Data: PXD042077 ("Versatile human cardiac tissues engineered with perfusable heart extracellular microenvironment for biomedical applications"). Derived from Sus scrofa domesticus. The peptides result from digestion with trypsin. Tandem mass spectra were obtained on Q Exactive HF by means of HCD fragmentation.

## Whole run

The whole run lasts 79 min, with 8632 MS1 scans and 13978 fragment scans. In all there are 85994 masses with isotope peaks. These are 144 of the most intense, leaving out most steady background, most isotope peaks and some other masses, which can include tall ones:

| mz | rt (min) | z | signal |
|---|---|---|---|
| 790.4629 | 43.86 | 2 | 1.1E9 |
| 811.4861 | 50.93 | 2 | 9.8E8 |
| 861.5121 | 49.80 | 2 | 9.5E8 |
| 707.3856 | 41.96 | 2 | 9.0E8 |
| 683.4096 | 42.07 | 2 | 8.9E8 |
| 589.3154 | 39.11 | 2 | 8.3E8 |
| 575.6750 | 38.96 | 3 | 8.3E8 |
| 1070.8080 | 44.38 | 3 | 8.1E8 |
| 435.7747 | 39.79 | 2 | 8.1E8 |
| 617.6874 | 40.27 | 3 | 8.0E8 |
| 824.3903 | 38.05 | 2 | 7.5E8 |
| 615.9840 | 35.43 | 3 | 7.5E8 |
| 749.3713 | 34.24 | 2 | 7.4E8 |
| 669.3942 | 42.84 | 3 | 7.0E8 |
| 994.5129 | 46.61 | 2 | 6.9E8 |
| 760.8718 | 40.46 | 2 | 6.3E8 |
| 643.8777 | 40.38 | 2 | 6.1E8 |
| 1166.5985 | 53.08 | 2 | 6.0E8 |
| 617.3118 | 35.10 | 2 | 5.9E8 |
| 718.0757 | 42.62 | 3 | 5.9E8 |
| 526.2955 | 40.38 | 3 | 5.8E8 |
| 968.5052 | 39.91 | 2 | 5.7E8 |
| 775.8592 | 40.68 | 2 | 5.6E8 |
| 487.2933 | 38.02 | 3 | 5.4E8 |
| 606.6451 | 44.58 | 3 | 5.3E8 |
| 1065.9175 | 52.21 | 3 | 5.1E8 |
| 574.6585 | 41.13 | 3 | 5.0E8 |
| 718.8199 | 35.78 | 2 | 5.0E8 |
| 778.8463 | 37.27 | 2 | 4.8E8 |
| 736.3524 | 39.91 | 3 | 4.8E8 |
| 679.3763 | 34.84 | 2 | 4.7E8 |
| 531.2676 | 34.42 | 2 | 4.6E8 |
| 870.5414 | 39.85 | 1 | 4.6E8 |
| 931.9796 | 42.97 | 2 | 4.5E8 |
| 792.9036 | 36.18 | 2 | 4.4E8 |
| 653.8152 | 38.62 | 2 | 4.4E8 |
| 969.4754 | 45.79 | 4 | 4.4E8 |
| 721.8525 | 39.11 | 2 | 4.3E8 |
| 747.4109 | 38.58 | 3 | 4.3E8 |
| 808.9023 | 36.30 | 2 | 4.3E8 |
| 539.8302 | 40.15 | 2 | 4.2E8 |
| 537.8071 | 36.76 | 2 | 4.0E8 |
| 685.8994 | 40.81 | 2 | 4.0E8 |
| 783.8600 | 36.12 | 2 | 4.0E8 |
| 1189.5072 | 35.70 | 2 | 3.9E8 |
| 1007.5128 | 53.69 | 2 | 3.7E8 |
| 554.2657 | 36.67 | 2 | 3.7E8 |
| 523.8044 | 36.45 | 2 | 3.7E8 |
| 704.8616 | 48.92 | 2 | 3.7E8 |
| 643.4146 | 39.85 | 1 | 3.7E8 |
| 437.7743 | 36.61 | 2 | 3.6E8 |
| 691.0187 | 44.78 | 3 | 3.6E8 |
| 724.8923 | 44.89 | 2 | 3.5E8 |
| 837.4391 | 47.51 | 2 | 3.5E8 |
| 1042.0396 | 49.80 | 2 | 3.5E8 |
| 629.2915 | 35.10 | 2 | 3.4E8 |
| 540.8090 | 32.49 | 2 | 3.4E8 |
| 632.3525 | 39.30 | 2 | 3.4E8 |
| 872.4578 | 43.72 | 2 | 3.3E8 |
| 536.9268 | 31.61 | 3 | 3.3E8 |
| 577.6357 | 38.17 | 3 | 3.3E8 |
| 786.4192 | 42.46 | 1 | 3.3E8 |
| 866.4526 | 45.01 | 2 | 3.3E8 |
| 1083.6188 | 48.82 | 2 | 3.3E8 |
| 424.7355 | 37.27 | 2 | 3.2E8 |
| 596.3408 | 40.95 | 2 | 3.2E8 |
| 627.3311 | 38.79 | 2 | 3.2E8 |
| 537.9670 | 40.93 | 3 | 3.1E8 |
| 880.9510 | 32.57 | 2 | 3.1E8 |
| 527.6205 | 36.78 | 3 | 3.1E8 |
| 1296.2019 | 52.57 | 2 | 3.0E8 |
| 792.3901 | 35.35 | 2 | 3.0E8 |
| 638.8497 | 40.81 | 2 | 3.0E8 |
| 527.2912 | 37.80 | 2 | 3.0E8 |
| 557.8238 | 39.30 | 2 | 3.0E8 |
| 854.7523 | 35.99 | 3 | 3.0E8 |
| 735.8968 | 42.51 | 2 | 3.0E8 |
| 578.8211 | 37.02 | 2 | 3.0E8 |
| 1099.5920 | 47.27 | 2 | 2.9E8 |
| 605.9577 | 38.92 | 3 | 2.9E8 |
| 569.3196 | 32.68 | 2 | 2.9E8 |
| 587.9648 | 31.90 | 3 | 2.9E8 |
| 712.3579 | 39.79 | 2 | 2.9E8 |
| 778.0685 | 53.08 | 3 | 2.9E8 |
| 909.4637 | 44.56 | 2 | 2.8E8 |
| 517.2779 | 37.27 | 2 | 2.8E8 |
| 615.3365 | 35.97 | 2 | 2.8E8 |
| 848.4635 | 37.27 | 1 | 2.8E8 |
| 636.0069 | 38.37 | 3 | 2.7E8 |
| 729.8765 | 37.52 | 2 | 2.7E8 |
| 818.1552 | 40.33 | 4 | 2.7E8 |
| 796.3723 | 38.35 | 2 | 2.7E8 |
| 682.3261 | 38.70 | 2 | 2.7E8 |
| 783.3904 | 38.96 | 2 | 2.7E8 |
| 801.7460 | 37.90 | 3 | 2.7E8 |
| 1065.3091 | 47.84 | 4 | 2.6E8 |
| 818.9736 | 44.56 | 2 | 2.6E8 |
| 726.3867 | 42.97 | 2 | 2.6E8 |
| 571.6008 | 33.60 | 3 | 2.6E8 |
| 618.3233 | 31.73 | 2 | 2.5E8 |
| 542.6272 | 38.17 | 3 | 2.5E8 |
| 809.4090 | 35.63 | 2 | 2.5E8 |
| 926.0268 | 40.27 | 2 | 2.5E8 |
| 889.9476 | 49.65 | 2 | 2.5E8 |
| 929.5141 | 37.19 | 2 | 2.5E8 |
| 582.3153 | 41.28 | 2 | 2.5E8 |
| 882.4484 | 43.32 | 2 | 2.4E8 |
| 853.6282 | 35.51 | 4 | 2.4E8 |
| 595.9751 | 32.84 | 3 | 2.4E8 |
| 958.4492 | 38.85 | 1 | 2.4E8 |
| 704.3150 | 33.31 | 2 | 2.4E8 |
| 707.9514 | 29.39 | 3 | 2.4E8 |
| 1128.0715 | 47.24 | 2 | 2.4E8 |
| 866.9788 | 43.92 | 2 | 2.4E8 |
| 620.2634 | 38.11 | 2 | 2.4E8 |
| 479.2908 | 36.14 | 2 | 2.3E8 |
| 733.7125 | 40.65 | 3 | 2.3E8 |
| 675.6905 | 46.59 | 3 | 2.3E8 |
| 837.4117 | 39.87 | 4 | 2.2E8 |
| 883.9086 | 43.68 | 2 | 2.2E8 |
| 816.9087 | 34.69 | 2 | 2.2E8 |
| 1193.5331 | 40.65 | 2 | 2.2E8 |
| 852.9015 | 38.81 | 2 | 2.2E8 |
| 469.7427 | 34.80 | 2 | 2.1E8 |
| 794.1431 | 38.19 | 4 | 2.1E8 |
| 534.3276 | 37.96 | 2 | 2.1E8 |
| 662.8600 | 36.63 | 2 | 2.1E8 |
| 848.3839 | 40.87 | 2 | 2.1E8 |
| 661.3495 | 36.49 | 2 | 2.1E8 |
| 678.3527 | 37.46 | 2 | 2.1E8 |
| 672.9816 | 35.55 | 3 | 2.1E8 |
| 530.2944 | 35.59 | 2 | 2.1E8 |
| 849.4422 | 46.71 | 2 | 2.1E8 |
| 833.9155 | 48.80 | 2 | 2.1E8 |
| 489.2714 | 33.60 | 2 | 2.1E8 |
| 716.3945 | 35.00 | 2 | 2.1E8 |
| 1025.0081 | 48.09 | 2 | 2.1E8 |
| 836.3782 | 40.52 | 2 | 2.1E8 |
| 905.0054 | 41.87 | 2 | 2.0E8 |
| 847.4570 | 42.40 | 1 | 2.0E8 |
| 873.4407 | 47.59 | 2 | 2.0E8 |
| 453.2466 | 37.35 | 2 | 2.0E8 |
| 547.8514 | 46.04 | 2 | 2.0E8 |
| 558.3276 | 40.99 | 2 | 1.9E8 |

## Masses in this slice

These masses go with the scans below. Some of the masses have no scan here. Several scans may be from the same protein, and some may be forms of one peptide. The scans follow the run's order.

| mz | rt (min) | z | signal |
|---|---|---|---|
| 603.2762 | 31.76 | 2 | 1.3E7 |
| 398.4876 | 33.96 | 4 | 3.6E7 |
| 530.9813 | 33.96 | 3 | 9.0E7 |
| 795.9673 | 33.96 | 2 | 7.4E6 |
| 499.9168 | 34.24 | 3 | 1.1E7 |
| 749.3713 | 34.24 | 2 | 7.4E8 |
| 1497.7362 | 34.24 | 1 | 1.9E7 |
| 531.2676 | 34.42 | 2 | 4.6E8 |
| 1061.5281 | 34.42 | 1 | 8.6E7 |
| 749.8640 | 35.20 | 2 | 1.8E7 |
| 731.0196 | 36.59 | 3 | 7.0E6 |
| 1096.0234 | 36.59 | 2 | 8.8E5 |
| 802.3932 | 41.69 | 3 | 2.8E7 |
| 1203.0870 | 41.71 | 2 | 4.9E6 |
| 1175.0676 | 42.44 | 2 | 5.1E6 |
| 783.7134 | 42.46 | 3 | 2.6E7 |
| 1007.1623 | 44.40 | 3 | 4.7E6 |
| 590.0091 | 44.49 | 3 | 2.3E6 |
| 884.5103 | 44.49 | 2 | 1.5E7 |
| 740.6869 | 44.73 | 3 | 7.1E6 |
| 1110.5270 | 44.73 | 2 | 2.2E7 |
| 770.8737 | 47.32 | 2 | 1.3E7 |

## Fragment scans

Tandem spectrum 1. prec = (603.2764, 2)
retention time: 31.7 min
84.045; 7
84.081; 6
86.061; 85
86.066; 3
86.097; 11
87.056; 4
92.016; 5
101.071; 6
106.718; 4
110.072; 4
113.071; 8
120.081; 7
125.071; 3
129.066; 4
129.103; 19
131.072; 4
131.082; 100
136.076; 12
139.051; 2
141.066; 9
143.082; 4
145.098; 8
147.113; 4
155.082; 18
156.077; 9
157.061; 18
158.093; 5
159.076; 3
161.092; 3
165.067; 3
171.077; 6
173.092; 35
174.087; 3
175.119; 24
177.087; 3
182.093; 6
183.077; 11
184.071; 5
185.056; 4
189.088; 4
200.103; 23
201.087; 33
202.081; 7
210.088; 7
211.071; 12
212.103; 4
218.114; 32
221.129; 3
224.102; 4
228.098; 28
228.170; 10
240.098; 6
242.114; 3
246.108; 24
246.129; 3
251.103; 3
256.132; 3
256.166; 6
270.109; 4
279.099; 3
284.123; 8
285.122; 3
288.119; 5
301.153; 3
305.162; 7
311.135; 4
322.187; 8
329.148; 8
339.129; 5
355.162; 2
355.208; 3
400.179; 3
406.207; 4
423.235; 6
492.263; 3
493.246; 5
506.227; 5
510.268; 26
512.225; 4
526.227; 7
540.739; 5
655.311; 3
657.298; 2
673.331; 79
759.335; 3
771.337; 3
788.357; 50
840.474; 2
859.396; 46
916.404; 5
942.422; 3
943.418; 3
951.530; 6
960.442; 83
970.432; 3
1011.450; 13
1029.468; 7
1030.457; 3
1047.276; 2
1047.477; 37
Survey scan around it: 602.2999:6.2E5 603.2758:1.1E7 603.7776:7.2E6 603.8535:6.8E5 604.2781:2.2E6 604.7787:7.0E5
Top hit: (+57.02)-TSTADYSTFR
Certainty: moderate
Competing matches: -
Source protein: Fibrinogen gamma chain (FGG, A0A8D1JIK3), if the peptide is right
Explained peaks:
- 120.081: imm. F
- 131.082: a1
- 136.076: imm. Y
- 145.098: int TA-CO
- 155.082: int TA-H2O
- 158.093: y1-NH3
- 159.076: b1
- 161.092: int ST-CO
- 171.077: int ST-H2O
- 173.092: int TA
- 175.119: y1
- 189.088: int ST
- 218.114: a2
- 228.098: b2-H2O
- 246.108: b2
- 251.103: int YS
- 270.109: int TAD-H2O
- 279.099: int DY
- 288.119: int TAD
- 305.162: y2-NH3
- 322.187: y2
- 329.148: b3-H2O
- 400.179: b4-H2O
- 406.207: y3-NH3
- 423.235: y3
- 493.246: y4-NH3
- 510.268: y4
- 673.331: y5
- 771.337: y6-NH3
- 788.357: y6
- 859.396: y7
- 943.418: y8-NH3
- 960.442: y8
- 1029.468: y9-H2O
- 1030.457: y9-NH3
- 1047.477: y9

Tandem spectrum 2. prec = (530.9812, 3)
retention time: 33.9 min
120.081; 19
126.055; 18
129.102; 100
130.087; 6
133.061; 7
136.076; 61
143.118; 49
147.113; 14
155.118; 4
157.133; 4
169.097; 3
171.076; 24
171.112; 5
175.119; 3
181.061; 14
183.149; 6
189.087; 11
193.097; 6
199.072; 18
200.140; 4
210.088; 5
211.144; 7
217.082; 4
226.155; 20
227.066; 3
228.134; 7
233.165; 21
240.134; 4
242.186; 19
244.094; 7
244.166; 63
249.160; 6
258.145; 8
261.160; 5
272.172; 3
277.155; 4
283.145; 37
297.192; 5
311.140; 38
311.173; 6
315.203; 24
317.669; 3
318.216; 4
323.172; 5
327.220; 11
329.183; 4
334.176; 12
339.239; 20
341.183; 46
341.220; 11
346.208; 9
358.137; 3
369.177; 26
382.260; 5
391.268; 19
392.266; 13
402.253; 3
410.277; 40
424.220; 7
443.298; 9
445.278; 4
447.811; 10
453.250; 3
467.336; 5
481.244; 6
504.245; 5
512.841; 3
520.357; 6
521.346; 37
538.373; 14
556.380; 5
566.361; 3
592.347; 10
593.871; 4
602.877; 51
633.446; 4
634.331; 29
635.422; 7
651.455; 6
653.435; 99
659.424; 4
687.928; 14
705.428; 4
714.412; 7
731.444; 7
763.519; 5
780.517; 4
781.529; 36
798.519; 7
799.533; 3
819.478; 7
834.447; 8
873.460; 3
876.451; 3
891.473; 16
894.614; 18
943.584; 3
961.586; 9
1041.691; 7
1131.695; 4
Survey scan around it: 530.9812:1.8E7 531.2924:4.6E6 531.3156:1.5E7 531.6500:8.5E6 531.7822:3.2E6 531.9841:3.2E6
Top hit: ESGLYFIKPLKAPK
Certainty: very strong
Competing matches: -
Source protein: Fibrinogen gamma chain (FGG, A0A8D1JIK3)
Explained peaks:
- 120.081: imm. F
- 129.102: y1-H2O
- 130.087: y1-NH3
- 136.076: imm. Y
- 143.118: int GL-CO
- 147.113: y1
- 169.097: int AP
- 171.112: int GL
- 183.149: int PL-CO
- 189.087: a2
- 199.072: b2-H2O
- 200.140: int KA
- 211.144: int PL
- 217.082: b2
- 226.155: y2-H2O
- 233.165: int FI-CO
- 240.134: int SGL-H2O
- 242.186: int IK
- 244.166: y2
- 249.160: int LY-CO
- 258.145: int SGL
- 261.160: int FI
- 277.155: int LY
- 283.145: int YF-CO
- 297.192: y3-H2O
- 311.140: int YF
- 315.203: y3
- 327.220: y6++
- 334.176: int GLY
- 339.239: int IKP
- 369.177: b4-H2O
- 391.268: y7++
- 410.277: int PLKA
- 424.220: int LYF
- 443.298: y4
- 447.811: y8++
- 467.336: int KPLK
- 481.244: int GLYF
- 521.346: y9++
- 556.380: y5
- 602.877: y10++
- 653.435: y6
- 659.424: y11++
- 687.928: y12++
- 731.444: y13++
- 781.529: y7
- 894.614: y8
- 1041.691: y9

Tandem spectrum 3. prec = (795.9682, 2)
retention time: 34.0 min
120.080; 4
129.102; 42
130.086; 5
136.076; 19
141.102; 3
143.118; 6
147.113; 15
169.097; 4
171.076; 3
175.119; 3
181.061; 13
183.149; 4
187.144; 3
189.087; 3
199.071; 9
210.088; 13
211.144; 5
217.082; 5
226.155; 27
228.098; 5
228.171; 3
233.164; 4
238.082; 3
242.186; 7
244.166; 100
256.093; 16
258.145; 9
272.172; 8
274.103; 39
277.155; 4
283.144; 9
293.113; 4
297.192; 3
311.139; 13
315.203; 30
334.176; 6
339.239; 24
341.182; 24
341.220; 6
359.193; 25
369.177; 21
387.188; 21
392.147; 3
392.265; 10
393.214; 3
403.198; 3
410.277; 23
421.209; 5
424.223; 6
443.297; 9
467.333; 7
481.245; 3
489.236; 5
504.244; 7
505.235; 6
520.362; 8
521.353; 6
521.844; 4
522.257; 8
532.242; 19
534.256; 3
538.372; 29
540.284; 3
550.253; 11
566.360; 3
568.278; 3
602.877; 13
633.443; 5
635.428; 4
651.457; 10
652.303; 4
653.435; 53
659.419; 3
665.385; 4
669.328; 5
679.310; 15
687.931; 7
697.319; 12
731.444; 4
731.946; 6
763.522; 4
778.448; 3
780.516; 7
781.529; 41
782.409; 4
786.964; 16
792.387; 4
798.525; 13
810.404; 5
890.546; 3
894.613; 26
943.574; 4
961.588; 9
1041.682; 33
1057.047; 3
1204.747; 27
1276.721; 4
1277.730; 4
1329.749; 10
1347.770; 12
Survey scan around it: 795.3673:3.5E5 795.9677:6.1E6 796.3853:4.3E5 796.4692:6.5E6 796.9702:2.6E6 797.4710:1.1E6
The same neutral mass as scan 2, in a different charge state and at about the same time. Shared peaks include that scan's y6, y7, y8, y9, y10++, y11++, y12++ and y13++.
Top hit: ESGLYFIKPLKAPK
Certainty: very strong
Competing matches: -
Source protein: Fibrinogen gamma chain (FGG, A0A8D1JIK3)
Explained peaks:
- 120.080: imm. F
- 129.102: y1-H2O
- 130.086: y1-NH3
- 136.076: imm. Y
- 141.102: int AP-CO
- 147.113: y1
- 169.097: int AP
- 183.149: int PL-CO
- 189.087: a2
- 199.071: b2-H2O
- 211.144: int PL
- 217.082: b2
- 226.155: y2-H2O
- 242.186: int IK
- 244.166: y2
- 256.093: b3-H2O
- 258.145: int SGL
- 274.103: b3
- 277.155: int LY
- 283.144: int YF-CO
- 297.192: y3-H2O
- 311.139: int YF
- 315.203: y3
- 334.176: int GLY
- 339.239: int IKP
- 359.193: a4
- 369.177: b4-H2O
- 387.188: b4
- 410.277: int PLKA
- 421.209: int SGLY
- 424.223: int LYF
- 443.297: y4
- 467.333: int KPLK
- 481.245: int GLYF
- 522.257: a5
- 532.242: b5-H2O
- 550.253: b5
- 602.877: y10++
- 653.435: y6
- 659.419: y11++
- 665.385: b12-H2O++
- 669.328: a6
- 679.310: b6-H2O
- 687.931: y12++
- 697.319: b6
- 731.444: y13++
- 731.946: y13++ isotope
- 781.529: y7
- 782.409: a7
- 786.964: precursor-H2O++
- 792.387: b7-H2O
- 810.404: b7
- 894.613: y8
- 1041.682: y9
- 1204.747: y10
- 1276.721: b11
- 1277.730: b11 isotope
- 1329.749: b12-H2O
- 1347.770: b12

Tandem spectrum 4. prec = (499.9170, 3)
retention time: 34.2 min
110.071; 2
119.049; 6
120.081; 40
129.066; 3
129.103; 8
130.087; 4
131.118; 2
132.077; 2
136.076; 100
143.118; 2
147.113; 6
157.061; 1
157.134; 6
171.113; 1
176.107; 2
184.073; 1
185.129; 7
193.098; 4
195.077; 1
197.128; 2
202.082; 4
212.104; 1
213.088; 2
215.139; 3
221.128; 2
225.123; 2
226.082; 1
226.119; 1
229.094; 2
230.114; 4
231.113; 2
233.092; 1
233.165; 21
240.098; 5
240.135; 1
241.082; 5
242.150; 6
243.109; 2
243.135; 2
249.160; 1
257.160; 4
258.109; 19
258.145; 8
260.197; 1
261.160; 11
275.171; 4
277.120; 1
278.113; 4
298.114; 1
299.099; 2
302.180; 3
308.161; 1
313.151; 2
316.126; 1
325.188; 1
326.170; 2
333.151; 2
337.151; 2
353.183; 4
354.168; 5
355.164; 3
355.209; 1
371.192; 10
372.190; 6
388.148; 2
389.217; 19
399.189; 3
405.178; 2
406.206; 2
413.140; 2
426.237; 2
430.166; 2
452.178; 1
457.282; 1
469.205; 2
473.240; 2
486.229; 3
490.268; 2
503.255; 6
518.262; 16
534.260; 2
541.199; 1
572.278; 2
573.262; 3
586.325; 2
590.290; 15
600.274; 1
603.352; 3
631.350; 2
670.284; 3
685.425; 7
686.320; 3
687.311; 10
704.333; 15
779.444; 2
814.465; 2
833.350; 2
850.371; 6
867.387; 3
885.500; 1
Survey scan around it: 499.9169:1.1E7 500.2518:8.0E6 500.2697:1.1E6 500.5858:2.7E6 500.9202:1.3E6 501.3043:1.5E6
Top hit: FLQEIYNSNNQK
Certainty: very strong
Competing matches: -
Source protein: Fibrinogen gamma chain (FGG, A0A8D1JIK3)
Explained peaks:
- 120.081: imm. F
- 129.103: y1-H2O
- 130.087: y1-NH3
- 136.076: imm. Y
- 147.113: y1
- 184.073: int NS-H2O
- 202.082: int NS
- 215.139: int EI-CO
- 225.123: int EI-H2O
- 229.094: int NN
- 230.114: int QE-CO
- 233.165: a2
- 240.098: int QE-H2O
- 242.150: int LQ
- 243.109: int NQ
- 243.135: int EI
- 257.160: y2-H2O
- 258.109: int QE
- 258.145: y2-NH3
- 261.160: b2
- 275.171: y2
- 278.113: int YN
- 298.114: int NSN-H2O
- 316.126: int NSN
- 353.183: int LQE-H2O
- 371.192: int LQE
- 372.190: b3-NH3
- 389.217: b3
- 430.166: int NSNN
- 486.229: y4-NH3
- 490.268: a4
- 503.255: y4
- 518.262: b4
- 572.278: y5-H2O
- 573.262: y5-NH3
- 590.290: y5
- 603.352: a5
- 631.350: b5
- 686.320: y6-H2O
- 687.311: y6-NH3
- 704.333: y6
- 850.371: y7-NH3

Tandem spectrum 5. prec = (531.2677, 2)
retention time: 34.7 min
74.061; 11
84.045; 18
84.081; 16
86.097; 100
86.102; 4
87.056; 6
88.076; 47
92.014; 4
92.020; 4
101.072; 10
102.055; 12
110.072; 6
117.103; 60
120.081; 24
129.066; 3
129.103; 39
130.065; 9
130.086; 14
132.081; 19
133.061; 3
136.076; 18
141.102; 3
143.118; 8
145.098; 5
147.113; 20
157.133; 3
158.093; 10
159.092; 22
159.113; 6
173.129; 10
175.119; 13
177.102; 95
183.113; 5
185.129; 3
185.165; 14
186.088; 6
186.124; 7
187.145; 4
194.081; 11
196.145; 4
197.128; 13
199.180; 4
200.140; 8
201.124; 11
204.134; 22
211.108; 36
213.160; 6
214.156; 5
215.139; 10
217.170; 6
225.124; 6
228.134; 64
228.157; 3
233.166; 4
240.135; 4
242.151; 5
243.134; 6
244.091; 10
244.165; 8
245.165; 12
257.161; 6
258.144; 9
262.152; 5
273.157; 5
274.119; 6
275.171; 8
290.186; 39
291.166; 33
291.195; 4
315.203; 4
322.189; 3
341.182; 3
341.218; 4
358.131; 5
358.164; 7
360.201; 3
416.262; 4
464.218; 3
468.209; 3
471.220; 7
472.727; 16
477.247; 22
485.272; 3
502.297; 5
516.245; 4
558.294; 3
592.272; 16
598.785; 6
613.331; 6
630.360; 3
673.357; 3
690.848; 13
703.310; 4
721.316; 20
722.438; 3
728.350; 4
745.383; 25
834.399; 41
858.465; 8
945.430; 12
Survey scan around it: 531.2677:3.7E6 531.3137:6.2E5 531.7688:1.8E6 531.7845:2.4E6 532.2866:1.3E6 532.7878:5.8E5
Top hit: VQLEDWSGK
Certainty: very strong
Competing matches: -
Source protein: Fibrinogen gamma chain (FGG, A0A8D1JIK3)
Explained peaks:
- 84.045: imm. E-H2O
- 84.081: imm. K-NH3
- 86.097: imm. L/I
- 101.072: imm. Q
- 102.055: imm. E
- 129.103: y1-H2O
- 130.086: y1-NH3
- 147.113: y1
- 159.092: imm. W
- 186.124: y2-H2O
- 200.140: a2
- 204.134: y2
- 211.108: b2-NH3
- 228.134: b2
- 273.157: y3-H2O
- 291.166: y3
- 341.218: b3
- 472.727: y8-H2O++
- 477.247: y4
- 592.272: y5
- 703.310: y6-H2O
- 721.316: y6
- 834.399: y7
- 945.430: y8-NH3

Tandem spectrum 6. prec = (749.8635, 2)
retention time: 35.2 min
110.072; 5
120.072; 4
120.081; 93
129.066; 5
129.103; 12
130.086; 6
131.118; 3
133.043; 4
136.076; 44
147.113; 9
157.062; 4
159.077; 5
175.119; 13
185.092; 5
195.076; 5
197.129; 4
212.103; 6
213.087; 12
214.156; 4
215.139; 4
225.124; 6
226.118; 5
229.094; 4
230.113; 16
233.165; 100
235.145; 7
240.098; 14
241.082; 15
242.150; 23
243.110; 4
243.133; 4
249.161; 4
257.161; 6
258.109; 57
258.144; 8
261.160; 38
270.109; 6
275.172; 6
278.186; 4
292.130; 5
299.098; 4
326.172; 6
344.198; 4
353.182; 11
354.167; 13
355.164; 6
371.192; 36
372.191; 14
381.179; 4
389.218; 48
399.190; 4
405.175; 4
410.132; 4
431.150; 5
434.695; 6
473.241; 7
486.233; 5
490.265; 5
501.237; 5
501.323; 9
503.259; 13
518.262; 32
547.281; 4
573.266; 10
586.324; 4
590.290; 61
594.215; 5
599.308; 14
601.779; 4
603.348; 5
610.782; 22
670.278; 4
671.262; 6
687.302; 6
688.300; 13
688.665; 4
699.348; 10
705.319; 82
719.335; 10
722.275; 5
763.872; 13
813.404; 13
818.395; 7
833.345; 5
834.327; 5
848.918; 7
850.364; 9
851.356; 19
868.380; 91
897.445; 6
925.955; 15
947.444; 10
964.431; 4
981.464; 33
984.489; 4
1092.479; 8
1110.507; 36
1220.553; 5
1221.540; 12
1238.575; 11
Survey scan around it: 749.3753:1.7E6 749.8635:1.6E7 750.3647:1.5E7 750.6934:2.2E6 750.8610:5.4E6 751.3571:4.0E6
Relative to scan 4, the neutral mass is about 0.98 Da heavier. The peaks in common include scan 4's b2, b3, b4, y1, y2, y4 and y5. Shifted by that mass: that scan's y6 to 705.319.
Top hit: FLQEIYN(+0.98)SNNQK
Certainty: very strong
Competing matches: -
Source protein: Fibrinogen gamma chain (FGG, A0A8D1JIK3)
Explained peaks:
- 120.081: imm. F
- 129.103: y1-H2O
- 130.086: y1-NH3
- 136.076: imm. Y
- 147.113: y1
- 214.156: int LQ-CO
- 215.139: int EI-CO
- 225.124: int EI-H2O
- 229.094: int NN
- 230.113: int QE-CO
- 233.165: a2
- 240.098: int QE-H2O
- 242.150: int LQ
- 243.110: int NQ
- 243.133: int EI
- 257.161: y2-H2O
- 258.109: int QE
- 258.144: y2-NH3
- 261.160: b2
- 275.172: y2
- 353.182: int LQE-H2O
- 371.192: int LQE
- 372.191: b3-NH3
- 389.218: b3
- 431.150: int N(+0.98)SNN
- 434.695: y7++
- 486.233: y4-NH3
- 490.265: a4
- 501.237: b4-NH3
- 503.259: y4
- 518.262: b4
- 573.266: y5-NH3
- 590.290: y5
- 610.782: y10-H2O++
- 687.302: y6-H2O
- 705.319: y6
- 850.364: y7-H2O
- 851.356: y7-NH3
- 868.380: y7
- 964.431: y8-NH3
- 981.464: y8
- 1110.507: b9
- 1220.553: y10-H2O
- 1221.540: y10-NH3
- 1238.575: y10

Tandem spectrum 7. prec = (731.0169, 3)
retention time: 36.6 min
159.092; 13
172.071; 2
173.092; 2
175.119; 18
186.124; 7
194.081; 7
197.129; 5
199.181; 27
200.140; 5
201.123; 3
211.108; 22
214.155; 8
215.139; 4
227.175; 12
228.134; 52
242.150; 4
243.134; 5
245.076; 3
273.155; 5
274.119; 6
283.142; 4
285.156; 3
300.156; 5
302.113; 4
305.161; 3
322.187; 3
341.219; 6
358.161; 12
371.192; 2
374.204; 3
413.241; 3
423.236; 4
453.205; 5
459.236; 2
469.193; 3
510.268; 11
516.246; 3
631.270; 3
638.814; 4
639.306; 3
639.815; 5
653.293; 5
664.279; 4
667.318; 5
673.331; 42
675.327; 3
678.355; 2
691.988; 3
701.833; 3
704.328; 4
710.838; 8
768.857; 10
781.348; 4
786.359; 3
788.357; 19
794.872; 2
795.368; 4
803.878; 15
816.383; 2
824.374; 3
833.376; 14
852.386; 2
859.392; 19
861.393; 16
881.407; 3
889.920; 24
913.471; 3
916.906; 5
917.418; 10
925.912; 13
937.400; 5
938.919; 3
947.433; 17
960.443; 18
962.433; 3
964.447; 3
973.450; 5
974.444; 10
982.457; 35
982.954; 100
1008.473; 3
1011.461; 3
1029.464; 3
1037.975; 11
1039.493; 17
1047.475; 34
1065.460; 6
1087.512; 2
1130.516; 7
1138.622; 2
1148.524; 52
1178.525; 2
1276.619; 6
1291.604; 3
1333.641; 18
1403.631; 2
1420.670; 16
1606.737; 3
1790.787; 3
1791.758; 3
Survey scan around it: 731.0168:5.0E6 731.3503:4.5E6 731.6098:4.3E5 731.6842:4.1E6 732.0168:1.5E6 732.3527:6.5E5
Compared with scan 5, this peptide measures about 1129.51 Da heavier. The peaks in common include scan 5's b2 and b3. Moved by the same mass: that scan's y1 to 1276.619 (y11 here), y2 to 1333.641 (y12 here), y3 to 1420.670 (y13 here), y4 to 1606.737 (y14 here).
Top hit: VQLEDWSGKTSTADYSTFR
Certainty: very strong
Competing matches: -
Source protein: Fibrinogen gamma chain (FGG, A0A8D1JIK3)
Explained peaks:
- 159.092: imm. W
- 173.092: int TA
- 175.119: y1
- 186.124: int GK
- 200.140: a2
- 211.108: b2-NH3
- 214.155: int QL-CO
- 215.139: int LE-CO
- 228.134: b2
- 242.150: int QL
- 243.134: int LE
- 245.076: int ED
- 273.155: int SGK
- 274.119: int WS
- 302.113: int DW
- 305.161: y2-NH3
- 322.187: y2
- 341.219: b3
- 358.161: int LED
- 371.192: int QLE
- 374.204: int SGKT
- 423.236: y3
- 459.236: int WSGK
- 510.268: y4
- 638.814: y11++
- 667.318: y12++
- 673.331: y5
- 701.833: y13-H2O++
- 710.838: y13++
- 788.357: y6
- 794.872: y14-H2O++
- 795.368: y14-NH3++
- 803.878: y14++
- 852.386: y15-H2O++
- 859.392: y7
- 861.393: y15++
- 916.906: y16-H2O++
- 925.912: y16++
- 960.443: y8
- 973.450: y17-H2O++
- 982.457: y17++
- 1029.464: y9-H2O
- 1037.975: y18-NH3++
- 1047.475: y9
- 1130.516: y10-H2O
- 1148.524: y10
- 1276.619: y11
- 1333.641: y12
- 1420.670: y13
- 1606.737: y14
Probable second peptide in the scan: GNLLQC(+57.02)IC(+57.02)TGNGR, charge 2, m/z 731.85; its peaks: b2 172.071, b3 285.156, y6 664.279, y8 937.400, y9 1065.460

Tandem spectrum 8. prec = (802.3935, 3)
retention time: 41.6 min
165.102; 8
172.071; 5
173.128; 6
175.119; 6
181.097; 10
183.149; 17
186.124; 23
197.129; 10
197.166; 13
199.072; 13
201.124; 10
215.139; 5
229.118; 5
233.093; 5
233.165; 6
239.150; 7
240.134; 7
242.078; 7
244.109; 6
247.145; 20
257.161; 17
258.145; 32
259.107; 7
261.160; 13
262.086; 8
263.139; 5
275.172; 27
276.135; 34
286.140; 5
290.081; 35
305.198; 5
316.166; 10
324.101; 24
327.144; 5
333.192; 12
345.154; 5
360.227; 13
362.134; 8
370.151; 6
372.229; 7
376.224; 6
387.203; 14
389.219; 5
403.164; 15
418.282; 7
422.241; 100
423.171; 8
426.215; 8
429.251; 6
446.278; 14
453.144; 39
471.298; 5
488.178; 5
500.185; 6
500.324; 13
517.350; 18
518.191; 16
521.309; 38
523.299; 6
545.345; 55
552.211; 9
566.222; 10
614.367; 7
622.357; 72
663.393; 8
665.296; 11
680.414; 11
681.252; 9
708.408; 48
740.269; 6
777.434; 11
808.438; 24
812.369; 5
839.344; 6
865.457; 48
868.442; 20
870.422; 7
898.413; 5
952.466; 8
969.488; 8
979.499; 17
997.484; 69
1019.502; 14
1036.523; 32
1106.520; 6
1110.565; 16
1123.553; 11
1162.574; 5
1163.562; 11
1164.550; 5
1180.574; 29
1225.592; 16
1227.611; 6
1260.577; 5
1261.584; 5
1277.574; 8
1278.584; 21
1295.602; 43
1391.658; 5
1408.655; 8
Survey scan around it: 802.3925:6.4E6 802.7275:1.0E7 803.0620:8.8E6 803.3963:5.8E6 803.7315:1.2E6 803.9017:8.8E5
Top hit: (+57.02)-KFLVYC(+57.02)EIDGSGNGWTVFQK
Certainty: strong
Competing matches: -
Source protein: Fibrinogen gamma chain (FGG, A0A8D1JIK3)
Explained peaks:
- 172.071: int GN
- 173.128: int TV-CO
- 186.124: b1
- 201.124: int TV
- 229.118: int ID
- 244.109: int GW
- 247.145: int VF
- 257.161: y2-H2O
- 258.145: y2-NH3
- 261.160: y4++
- 262.086: int C(+57.02)E-CO
- 263.139: int VY
- 275.172: y2
- 276.135: int FQ
- 286.140: int IDG
- 290.081: int C(+57.02)E
- 305.198: a2
- 316.166: b2-NH3
- 324.101: int YC(+57.02)
- 327.144: int GWT-H2O
- 333.192: b2
- 345.154: int GWT
- 360.227: int FLV
- 376.224: int LVY
- 387.203: int WTV
- 403.164: int C(+57.02)EI
- 418.282: a3
- 422.241: y3
- 423.171: int VYC(+57.02)
- 426.215: b6-NH3++
- 429.251: b3-NH3
- 446.278: b3
- 453.144: int YC(+57.02)E
- 517.350: a4
- 518.191: int C(+57.02)EID
- 521.309: y4
- 545.345: b4
- 552.211: int VYC(+57.02)E
- 622.357: y5
- 680.414: a5
- 708.408: b5
- 808.438: y6
- 865.457: y7
- 868.442: b6
- 969.488: a7
- 979.499: y8
- 997.484: b7
- 1019.502: y9-NH3
- 1036.523: y9
- 1106.520: y10-NH3
- 1110.565: b8
- 1123.553: y10
- 1162.574: y11-H2O
- 1180.574: y11
- 1225.592: b9
- 1278.584: y12-NH3
- 1295.602: y12
- 1391.658: y13-NH3
- 1408.655: b12-H2O

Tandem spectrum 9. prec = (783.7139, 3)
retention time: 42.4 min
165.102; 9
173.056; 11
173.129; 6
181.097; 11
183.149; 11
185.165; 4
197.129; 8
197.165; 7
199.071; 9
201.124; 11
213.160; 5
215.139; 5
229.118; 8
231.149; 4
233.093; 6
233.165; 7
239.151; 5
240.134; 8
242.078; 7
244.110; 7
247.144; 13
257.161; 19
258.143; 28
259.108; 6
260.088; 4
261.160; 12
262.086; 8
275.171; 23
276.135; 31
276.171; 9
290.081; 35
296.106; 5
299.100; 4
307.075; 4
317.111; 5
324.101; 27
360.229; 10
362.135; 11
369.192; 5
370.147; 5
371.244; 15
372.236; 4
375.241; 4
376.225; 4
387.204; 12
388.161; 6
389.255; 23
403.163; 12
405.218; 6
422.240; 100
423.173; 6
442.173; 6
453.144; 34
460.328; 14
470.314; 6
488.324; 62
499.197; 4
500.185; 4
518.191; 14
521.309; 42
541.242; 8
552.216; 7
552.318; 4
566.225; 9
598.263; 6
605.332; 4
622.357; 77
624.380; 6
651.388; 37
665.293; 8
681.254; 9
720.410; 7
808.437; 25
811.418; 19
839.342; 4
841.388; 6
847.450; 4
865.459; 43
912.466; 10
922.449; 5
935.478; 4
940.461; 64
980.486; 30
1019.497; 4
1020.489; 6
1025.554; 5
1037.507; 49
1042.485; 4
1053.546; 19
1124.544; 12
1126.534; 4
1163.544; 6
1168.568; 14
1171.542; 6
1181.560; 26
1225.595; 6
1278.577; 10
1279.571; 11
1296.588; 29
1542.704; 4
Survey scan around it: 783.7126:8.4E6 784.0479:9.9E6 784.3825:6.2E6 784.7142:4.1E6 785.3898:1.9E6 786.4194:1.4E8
Compared with scan 8, the neutral mass is about 56.04 Da lighter. Shared peaks include that scan's y2, y3, y4, y4++, y5, y6 and y7. Moved by the same mass: that scan's y9 to 980.486 (y8 here), y11 to 1124.544 (y10 here).
Top hit: KFLVYC(+57.02)EIDGSGN(+0.98)GWTVFQK
Certainty: very strong
Competing matches: -
Source protein: Fibrinogen gamma chain (FGG, A0A8D1JIK3)
Explained peaks:
- 173.056: int DG
- 173.129: int TV-CO
- 185.165: int LV-CO
- 201.124: int TV
- 213.160: int LV
- 229.118: int ID
- 242.078: int DGS-H2O
- 244.110: int GW
- 247.144: int VF
- 257.161: y2-H2O
- 258.143: y2-NH3
- 260.088: int DGS
- 261.160: y4++
- 262.086: int C(+57.02)E-CO
- 275.171: y2
- 276.135: int FQ
- 276.171: b2
- 290.081: int C(+57.02)E
- 296.106: int YC(+57.02)-CO
- 317.111: int DGSG
- 324.101: int YC(+57.02)
- 360.229: int FLV
- 369.192: int WTV-H2O
- 371.244: b3-H2O
- 376.225: int LVY
- 387.204: int WTV
- 389.255: b3
- 403.163: int C(+57.02)EI
- 405.218: y3-NH3
- 422.240: y3
- 423.173: int VYC(+57.02)
- 453.144: int YC(+57.02)E
- 460.328: a4
- 470.314: b4-H2O
- 488.324: b4
- 518.191: int C(+57.02)EID
- 521.309: y4
- 552.216: int VYC(+57.02)E
- 566.225: int YC(+57.02)EI
- 605.332: y5-NH3
- 622.357: y5
- 651.388: b5
- 808.437: y6
- 811.418: b6
- 847.450: y7-H2O
- 865.459: y7
- 912.466: a7
- 922.449: b7-H2O
- 940.461: b7
- 980.486: y8
- 1019.497: y9-H2O
- 1020.489: y9-NH3
- 1025.554: a8
- 1037.507: y9
- 1053.546: b8
- 1124.544: y10
- 1163.544: y11-H2O
- 1168.568: b9
- 1181.560: y11
- 1225.595: b10
- 1278.577: y12-H2O
- 1279.571: y12-NH3
- 1296.588: y12

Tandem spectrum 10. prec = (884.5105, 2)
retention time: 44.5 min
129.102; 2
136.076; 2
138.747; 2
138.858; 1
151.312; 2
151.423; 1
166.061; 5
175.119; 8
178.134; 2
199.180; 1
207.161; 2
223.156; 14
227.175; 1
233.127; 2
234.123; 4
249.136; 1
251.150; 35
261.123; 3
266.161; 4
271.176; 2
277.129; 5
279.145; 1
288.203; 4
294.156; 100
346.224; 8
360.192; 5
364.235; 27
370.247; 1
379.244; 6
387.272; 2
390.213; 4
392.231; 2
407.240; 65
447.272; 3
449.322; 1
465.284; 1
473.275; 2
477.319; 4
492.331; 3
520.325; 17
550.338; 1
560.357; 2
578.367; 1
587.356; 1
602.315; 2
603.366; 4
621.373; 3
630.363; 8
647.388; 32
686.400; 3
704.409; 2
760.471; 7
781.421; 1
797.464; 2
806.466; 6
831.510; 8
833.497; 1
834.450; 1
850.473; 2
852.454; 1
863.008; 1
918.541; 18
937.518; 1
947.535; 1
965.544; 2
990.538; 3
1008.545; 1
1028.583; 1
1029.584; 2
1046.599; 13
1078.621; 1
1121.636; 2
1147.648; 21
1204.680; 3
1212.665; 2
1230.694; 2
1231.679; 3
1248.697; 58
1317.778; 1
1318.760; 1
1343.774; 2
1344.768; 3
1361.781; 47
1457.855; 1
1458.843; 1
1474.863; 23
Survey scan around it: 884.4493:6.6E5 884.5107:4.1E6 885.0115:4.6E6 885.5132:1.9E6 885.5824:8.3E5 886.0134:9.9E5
Top hit: (+43.01)-IHLITTQSAIPYVLR
Certainty: strong
Competing matches: -
Source protein: Fibrinogen gamma chain (FGG, A0A8D1JIK3)
Explained peaks:
- 129.102: a1
- 136.076: imm. Y
- 175.119: y1
- 199.180: int LI-CO
- 223.156: int HL-CO
- 227.175: int LI
- 233.127: int PY-CO
- 251.150: int HL
- 261.123: int PY
- 266.161: a2
- 271.176: y2-NH3
- 288.203: y2
- 294.156: b2
- 360.192: int PYV
- 364.235: int HLI
- 370.247: y3-NH3
- 379.244: a3
- 387.272: y3
- 407.240: b3
- 465.284: int HLIT
- 473.275: int IPYV
- 492.331: a4
- 520.325: b4
- 550.338: y4
- 603.366: b5-H2O
- 621.373: b5
- 630.363: y5-NH3
- 647.388: y5
- 704.409: b6-H2O
- 760.471: y6
- 806.466: y14++
- 831.510: y7
- 850.473: b7
- 918.541: y8
- 937.518: b8
- 990.538: b9-H2O
- 1008.545: b9
- 1028.583: y9-H2O
- 1046.599: y9
- 1121.636: b10
- 1147.648: y10
- 1230.694: y11-H2O
- 1231.679: y11-NH3
- 1248.697: y11
- 1343.774: y12-H2O
- 1361.781: y12
- 1474.863: y13

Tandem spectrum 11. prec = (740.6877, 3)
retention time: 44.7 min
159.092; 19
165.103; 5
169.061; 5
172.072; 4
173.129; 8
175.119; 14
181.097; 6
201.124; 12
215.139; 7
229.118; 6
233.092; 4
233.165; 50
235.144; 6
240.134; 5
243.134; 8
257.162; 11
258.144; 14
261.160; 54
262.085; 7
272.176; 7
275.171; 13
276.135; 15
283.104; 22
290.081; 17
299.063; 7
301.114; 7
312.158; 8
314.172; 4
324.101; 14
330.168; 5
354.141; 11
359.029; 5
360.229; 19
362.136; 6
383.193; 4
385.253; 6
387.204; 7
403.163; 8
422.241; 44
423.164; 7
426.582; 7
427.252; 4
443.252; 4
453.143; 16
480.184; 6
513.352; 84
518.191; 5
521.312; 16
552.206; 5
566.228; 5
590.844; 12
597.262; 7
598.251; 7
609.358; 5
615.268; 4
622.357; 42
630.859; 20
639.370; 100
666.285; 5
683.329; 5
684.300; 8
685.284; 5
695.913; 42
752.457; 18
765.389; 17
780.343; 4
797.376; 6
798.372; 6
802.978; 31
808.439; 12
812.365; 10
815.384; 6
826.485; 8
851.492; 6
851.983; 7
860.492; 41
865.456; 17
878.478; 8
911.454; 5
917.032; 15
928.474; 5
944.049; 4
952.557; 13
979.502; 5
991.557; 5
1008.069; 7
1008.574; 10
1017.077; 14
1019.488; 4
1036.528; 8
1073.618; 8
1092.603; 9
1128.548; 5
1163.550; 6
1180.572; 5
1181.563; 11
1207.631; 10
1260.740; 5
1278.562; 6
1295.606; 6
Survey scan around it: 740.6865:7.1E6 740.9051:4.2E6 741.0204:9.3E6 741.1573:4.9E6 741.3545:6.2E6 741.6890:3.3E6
Compared with scan 8, this peptide measures about 185.12 Da lighter. The peaks in common include scan 8's y4, y5, y6, y7, y8, y9, y11 and y12. Moved by the same mass: that scan's b3 to 261.160 (b2 here), b4 to 360.229 (b3 here), b6 to 683.329 (b5 here), b7 to 812.365 (b6 here).
Top hit: FLVYC(+57.02)EIDGSGNGWTVFQK
Certainty: very strong
Competing matches: -
Source protein: Fibrinogen gamma chain (FGG, A0A8D1JIK3)
Explained peaks:
- 159.092: imm. W
- 233.165: a2
- 257.162: y2-H2O
- 258.144: y2-NH3
- 261.160: b2
- 275.171: y2
- 360.229: b3
- 387.204: int WTV
- 403.163: int C(+57.02)EI
- 422.241: y3
- 453.143: int YC(+57.02)E
- 518.191: int C(+57.02)EID
- 521.312: y4
- 566.228: int YC(+57.02)EI
- 622.357: y5
- 683.329: b5
- 808.439: y6
- 812.365: b6
- 865.456: y7
- 979.502: y8
- 1019.488: y9-NH3
- 1036.528: y9
- 1163.550: y11-NH3
- 1180.572: y11
- 1295.606: y12
Probable second peptide in the scan: EGNASGVSLLEALDTILPPTRPTDKPLR, charge 4, m/z 740.91; its peaks: y1 175.119, b3 301.114, y4 513.352, y7 826.485, b10 928.474, b12 1128.548

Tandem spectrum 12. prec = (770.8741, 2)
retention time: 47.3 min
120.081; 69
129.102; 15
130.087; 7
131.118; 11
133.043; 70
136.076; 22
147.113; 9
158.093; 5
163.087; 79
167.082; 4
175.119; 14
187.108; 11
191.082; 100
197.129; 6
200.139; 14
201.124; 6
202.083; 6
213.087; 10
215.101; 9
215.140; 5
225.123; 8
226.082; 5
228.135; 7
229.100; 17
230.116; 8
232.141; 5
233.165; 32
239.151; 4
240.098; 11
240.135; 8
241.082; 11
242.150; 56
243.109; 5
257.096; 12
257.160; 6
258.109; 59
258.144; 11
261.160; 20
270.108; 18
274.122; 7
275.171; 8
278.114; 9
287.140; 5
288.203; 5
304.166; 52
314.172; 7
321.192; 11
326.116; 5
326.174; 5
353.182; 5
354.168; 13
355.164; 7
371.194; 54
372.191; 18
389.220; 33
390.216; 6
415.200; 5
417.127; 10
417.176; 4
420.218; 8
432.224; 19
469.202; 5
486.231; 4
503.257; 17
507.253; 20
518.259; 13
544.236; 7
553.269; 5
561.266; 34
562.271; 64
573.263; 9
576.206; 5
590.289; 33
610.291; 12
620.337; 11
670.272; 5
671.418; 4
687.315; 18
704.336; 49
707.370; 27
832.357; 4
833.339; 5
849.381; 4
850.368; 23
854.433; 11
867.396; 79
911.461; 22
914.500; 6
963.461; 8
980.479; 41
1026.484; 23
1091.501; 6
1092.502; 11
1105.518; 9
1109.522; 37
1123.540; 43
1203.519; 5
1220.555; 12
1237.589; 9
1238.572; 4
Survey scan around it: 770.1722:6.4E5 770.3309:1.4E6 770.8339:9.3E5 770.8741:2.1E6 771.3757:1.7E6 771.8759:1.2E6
Relative to scan 4, the neutral mass is about 43.00 Da heavier. Recurring here: scan 4's y1, y2, y4, y5 and y6. Moved by the same mass: scan 4's b2 to 304.166, b3 to 432.224, b4 to 561.266.
Top hit: (+43.01)-FLQEIYNSNNQK
Certainty: strong
Competing matches: -
Source protein: Fibrinogen gamma chain (FGG, A0A8D1JIK3)
Explained peaks:
- 120.081: imm. F
- 129.102: y1-H2O
- 130.087: y1-NH3
- 136.076: imm. Y
- 147.113: y1
- 163.087: a1
- 191.082: b1
- 202.083: int NS
- 240.098: int QE-H2O
- 242.150: int LQ
- 243.109: int NQ
- 257.160: y2-H2O
- 258.109: int QE
- 258.144: y2-NH3
- 275.171: y2
- 278.114: int YN
- 304.166: b2
- 353.182: int LQE-H2O
- 371.194: int LQE
- 372.191: y3-NH3
- 415.200: b3-NH3
- 432.224: b3
- 486.231: y4-NH3
- 503.257: y4
- 544.236: b4-NH3
- 561.266: b4
- 573.263: y5-NH3
- 590.289: y5
- 610.291: y10-H2O++
- 704.336: y6
- 849.381: y7-H2O
- 850.368: y7-NH3
- 867.396: y7
- 963.461: y8-NH3
- 980.479: y8
- 1092.502: y9-NH3
- 1109.522: y9
- 1220.555: y10-NH3
- 1237.589: y10

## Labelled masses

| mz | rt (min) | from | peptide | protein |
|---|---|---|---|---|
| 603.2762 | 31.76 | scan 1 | (+57.02)-TSTADYSTFR (uncertain) | FGG, if the peptide is right |
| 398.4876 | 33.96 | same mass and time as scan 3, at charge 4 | ESGLYFIKPLKAPK | FGG |
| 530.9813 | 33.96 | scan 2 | ESGLYFIKPLKAPK | FGG |
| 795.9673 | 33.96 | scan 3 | ESGLYFIKPLKAPK | FGG |
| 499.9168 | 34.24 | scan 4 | FLQEIYNSNNQK | FGG |
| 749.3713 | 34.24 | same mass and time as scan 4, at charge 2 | FLQEIYNSNNQK | FGG |
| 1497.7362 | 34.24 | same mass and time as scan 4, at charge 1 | FLQEIYNSNNQK | FGG |
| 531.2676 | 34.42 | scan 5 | VQLEDWSGK | FGG |
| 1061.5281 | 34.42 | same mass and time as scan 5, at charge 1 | VQLEDWSGK | FGG |
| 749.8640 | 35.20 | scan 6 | FLQEIYN(+0.98)SNNQK | FGG |
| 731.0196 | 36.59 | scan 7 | VQLEDWSGKTSTADYSTFR | FGG |
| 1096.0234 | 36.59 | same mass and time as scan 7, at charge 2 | VQLEDWSGKTSTADYSTFR | FGG |
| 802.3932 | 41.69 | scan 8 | (+57.02)-KFLVYC(+57.02)EIDGSGNGWTVFQK | FGG |
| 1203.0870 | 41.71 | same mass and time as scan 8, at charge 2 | (+57.02)-KFLVYC(+57.02)EIDGSGNGWTVFQK | FGG |
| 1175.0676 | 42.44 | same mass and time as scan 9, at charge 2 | KFLVYC(+57.02)EIDGSGN(+0.98)GWTVFQK | FGG |
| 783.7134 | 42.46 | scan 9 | KFLVYC(+57.02)EIDGSGN(+0.98)GWTVFQK | FGG |
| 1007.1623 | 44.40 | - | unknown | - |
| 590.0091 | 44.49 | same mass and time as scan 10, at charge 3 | (+43.01)-IHLITTQSAIPYVLR | FGG |
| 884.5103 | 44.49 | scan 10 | (+43.01)-IHLITTQSAIPYVLR | FGG |
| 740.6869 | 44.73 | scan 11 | FLVYC(+57.02)EIDGSGNGWTVFQK | FGG |
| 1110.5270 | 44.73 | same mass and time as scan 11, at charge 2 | FLVYC(+57.02)EIDGSGNGWTVFQK | FGG |
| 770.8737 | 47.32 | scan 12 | (+43.01)-FLQEIYNSNNQK | FGG |

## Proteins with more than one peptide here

- Scans 2, 3, 4, 5, 6, 7, 8, 9, 10, 11 and 12: 7 peptides of Fibrinogen gamma chain (FGG, A0A8D1JIK3). These scans cover residues 136-147, 190-223 and 260-293 of its 454 residues. Scan 1 may belong here too.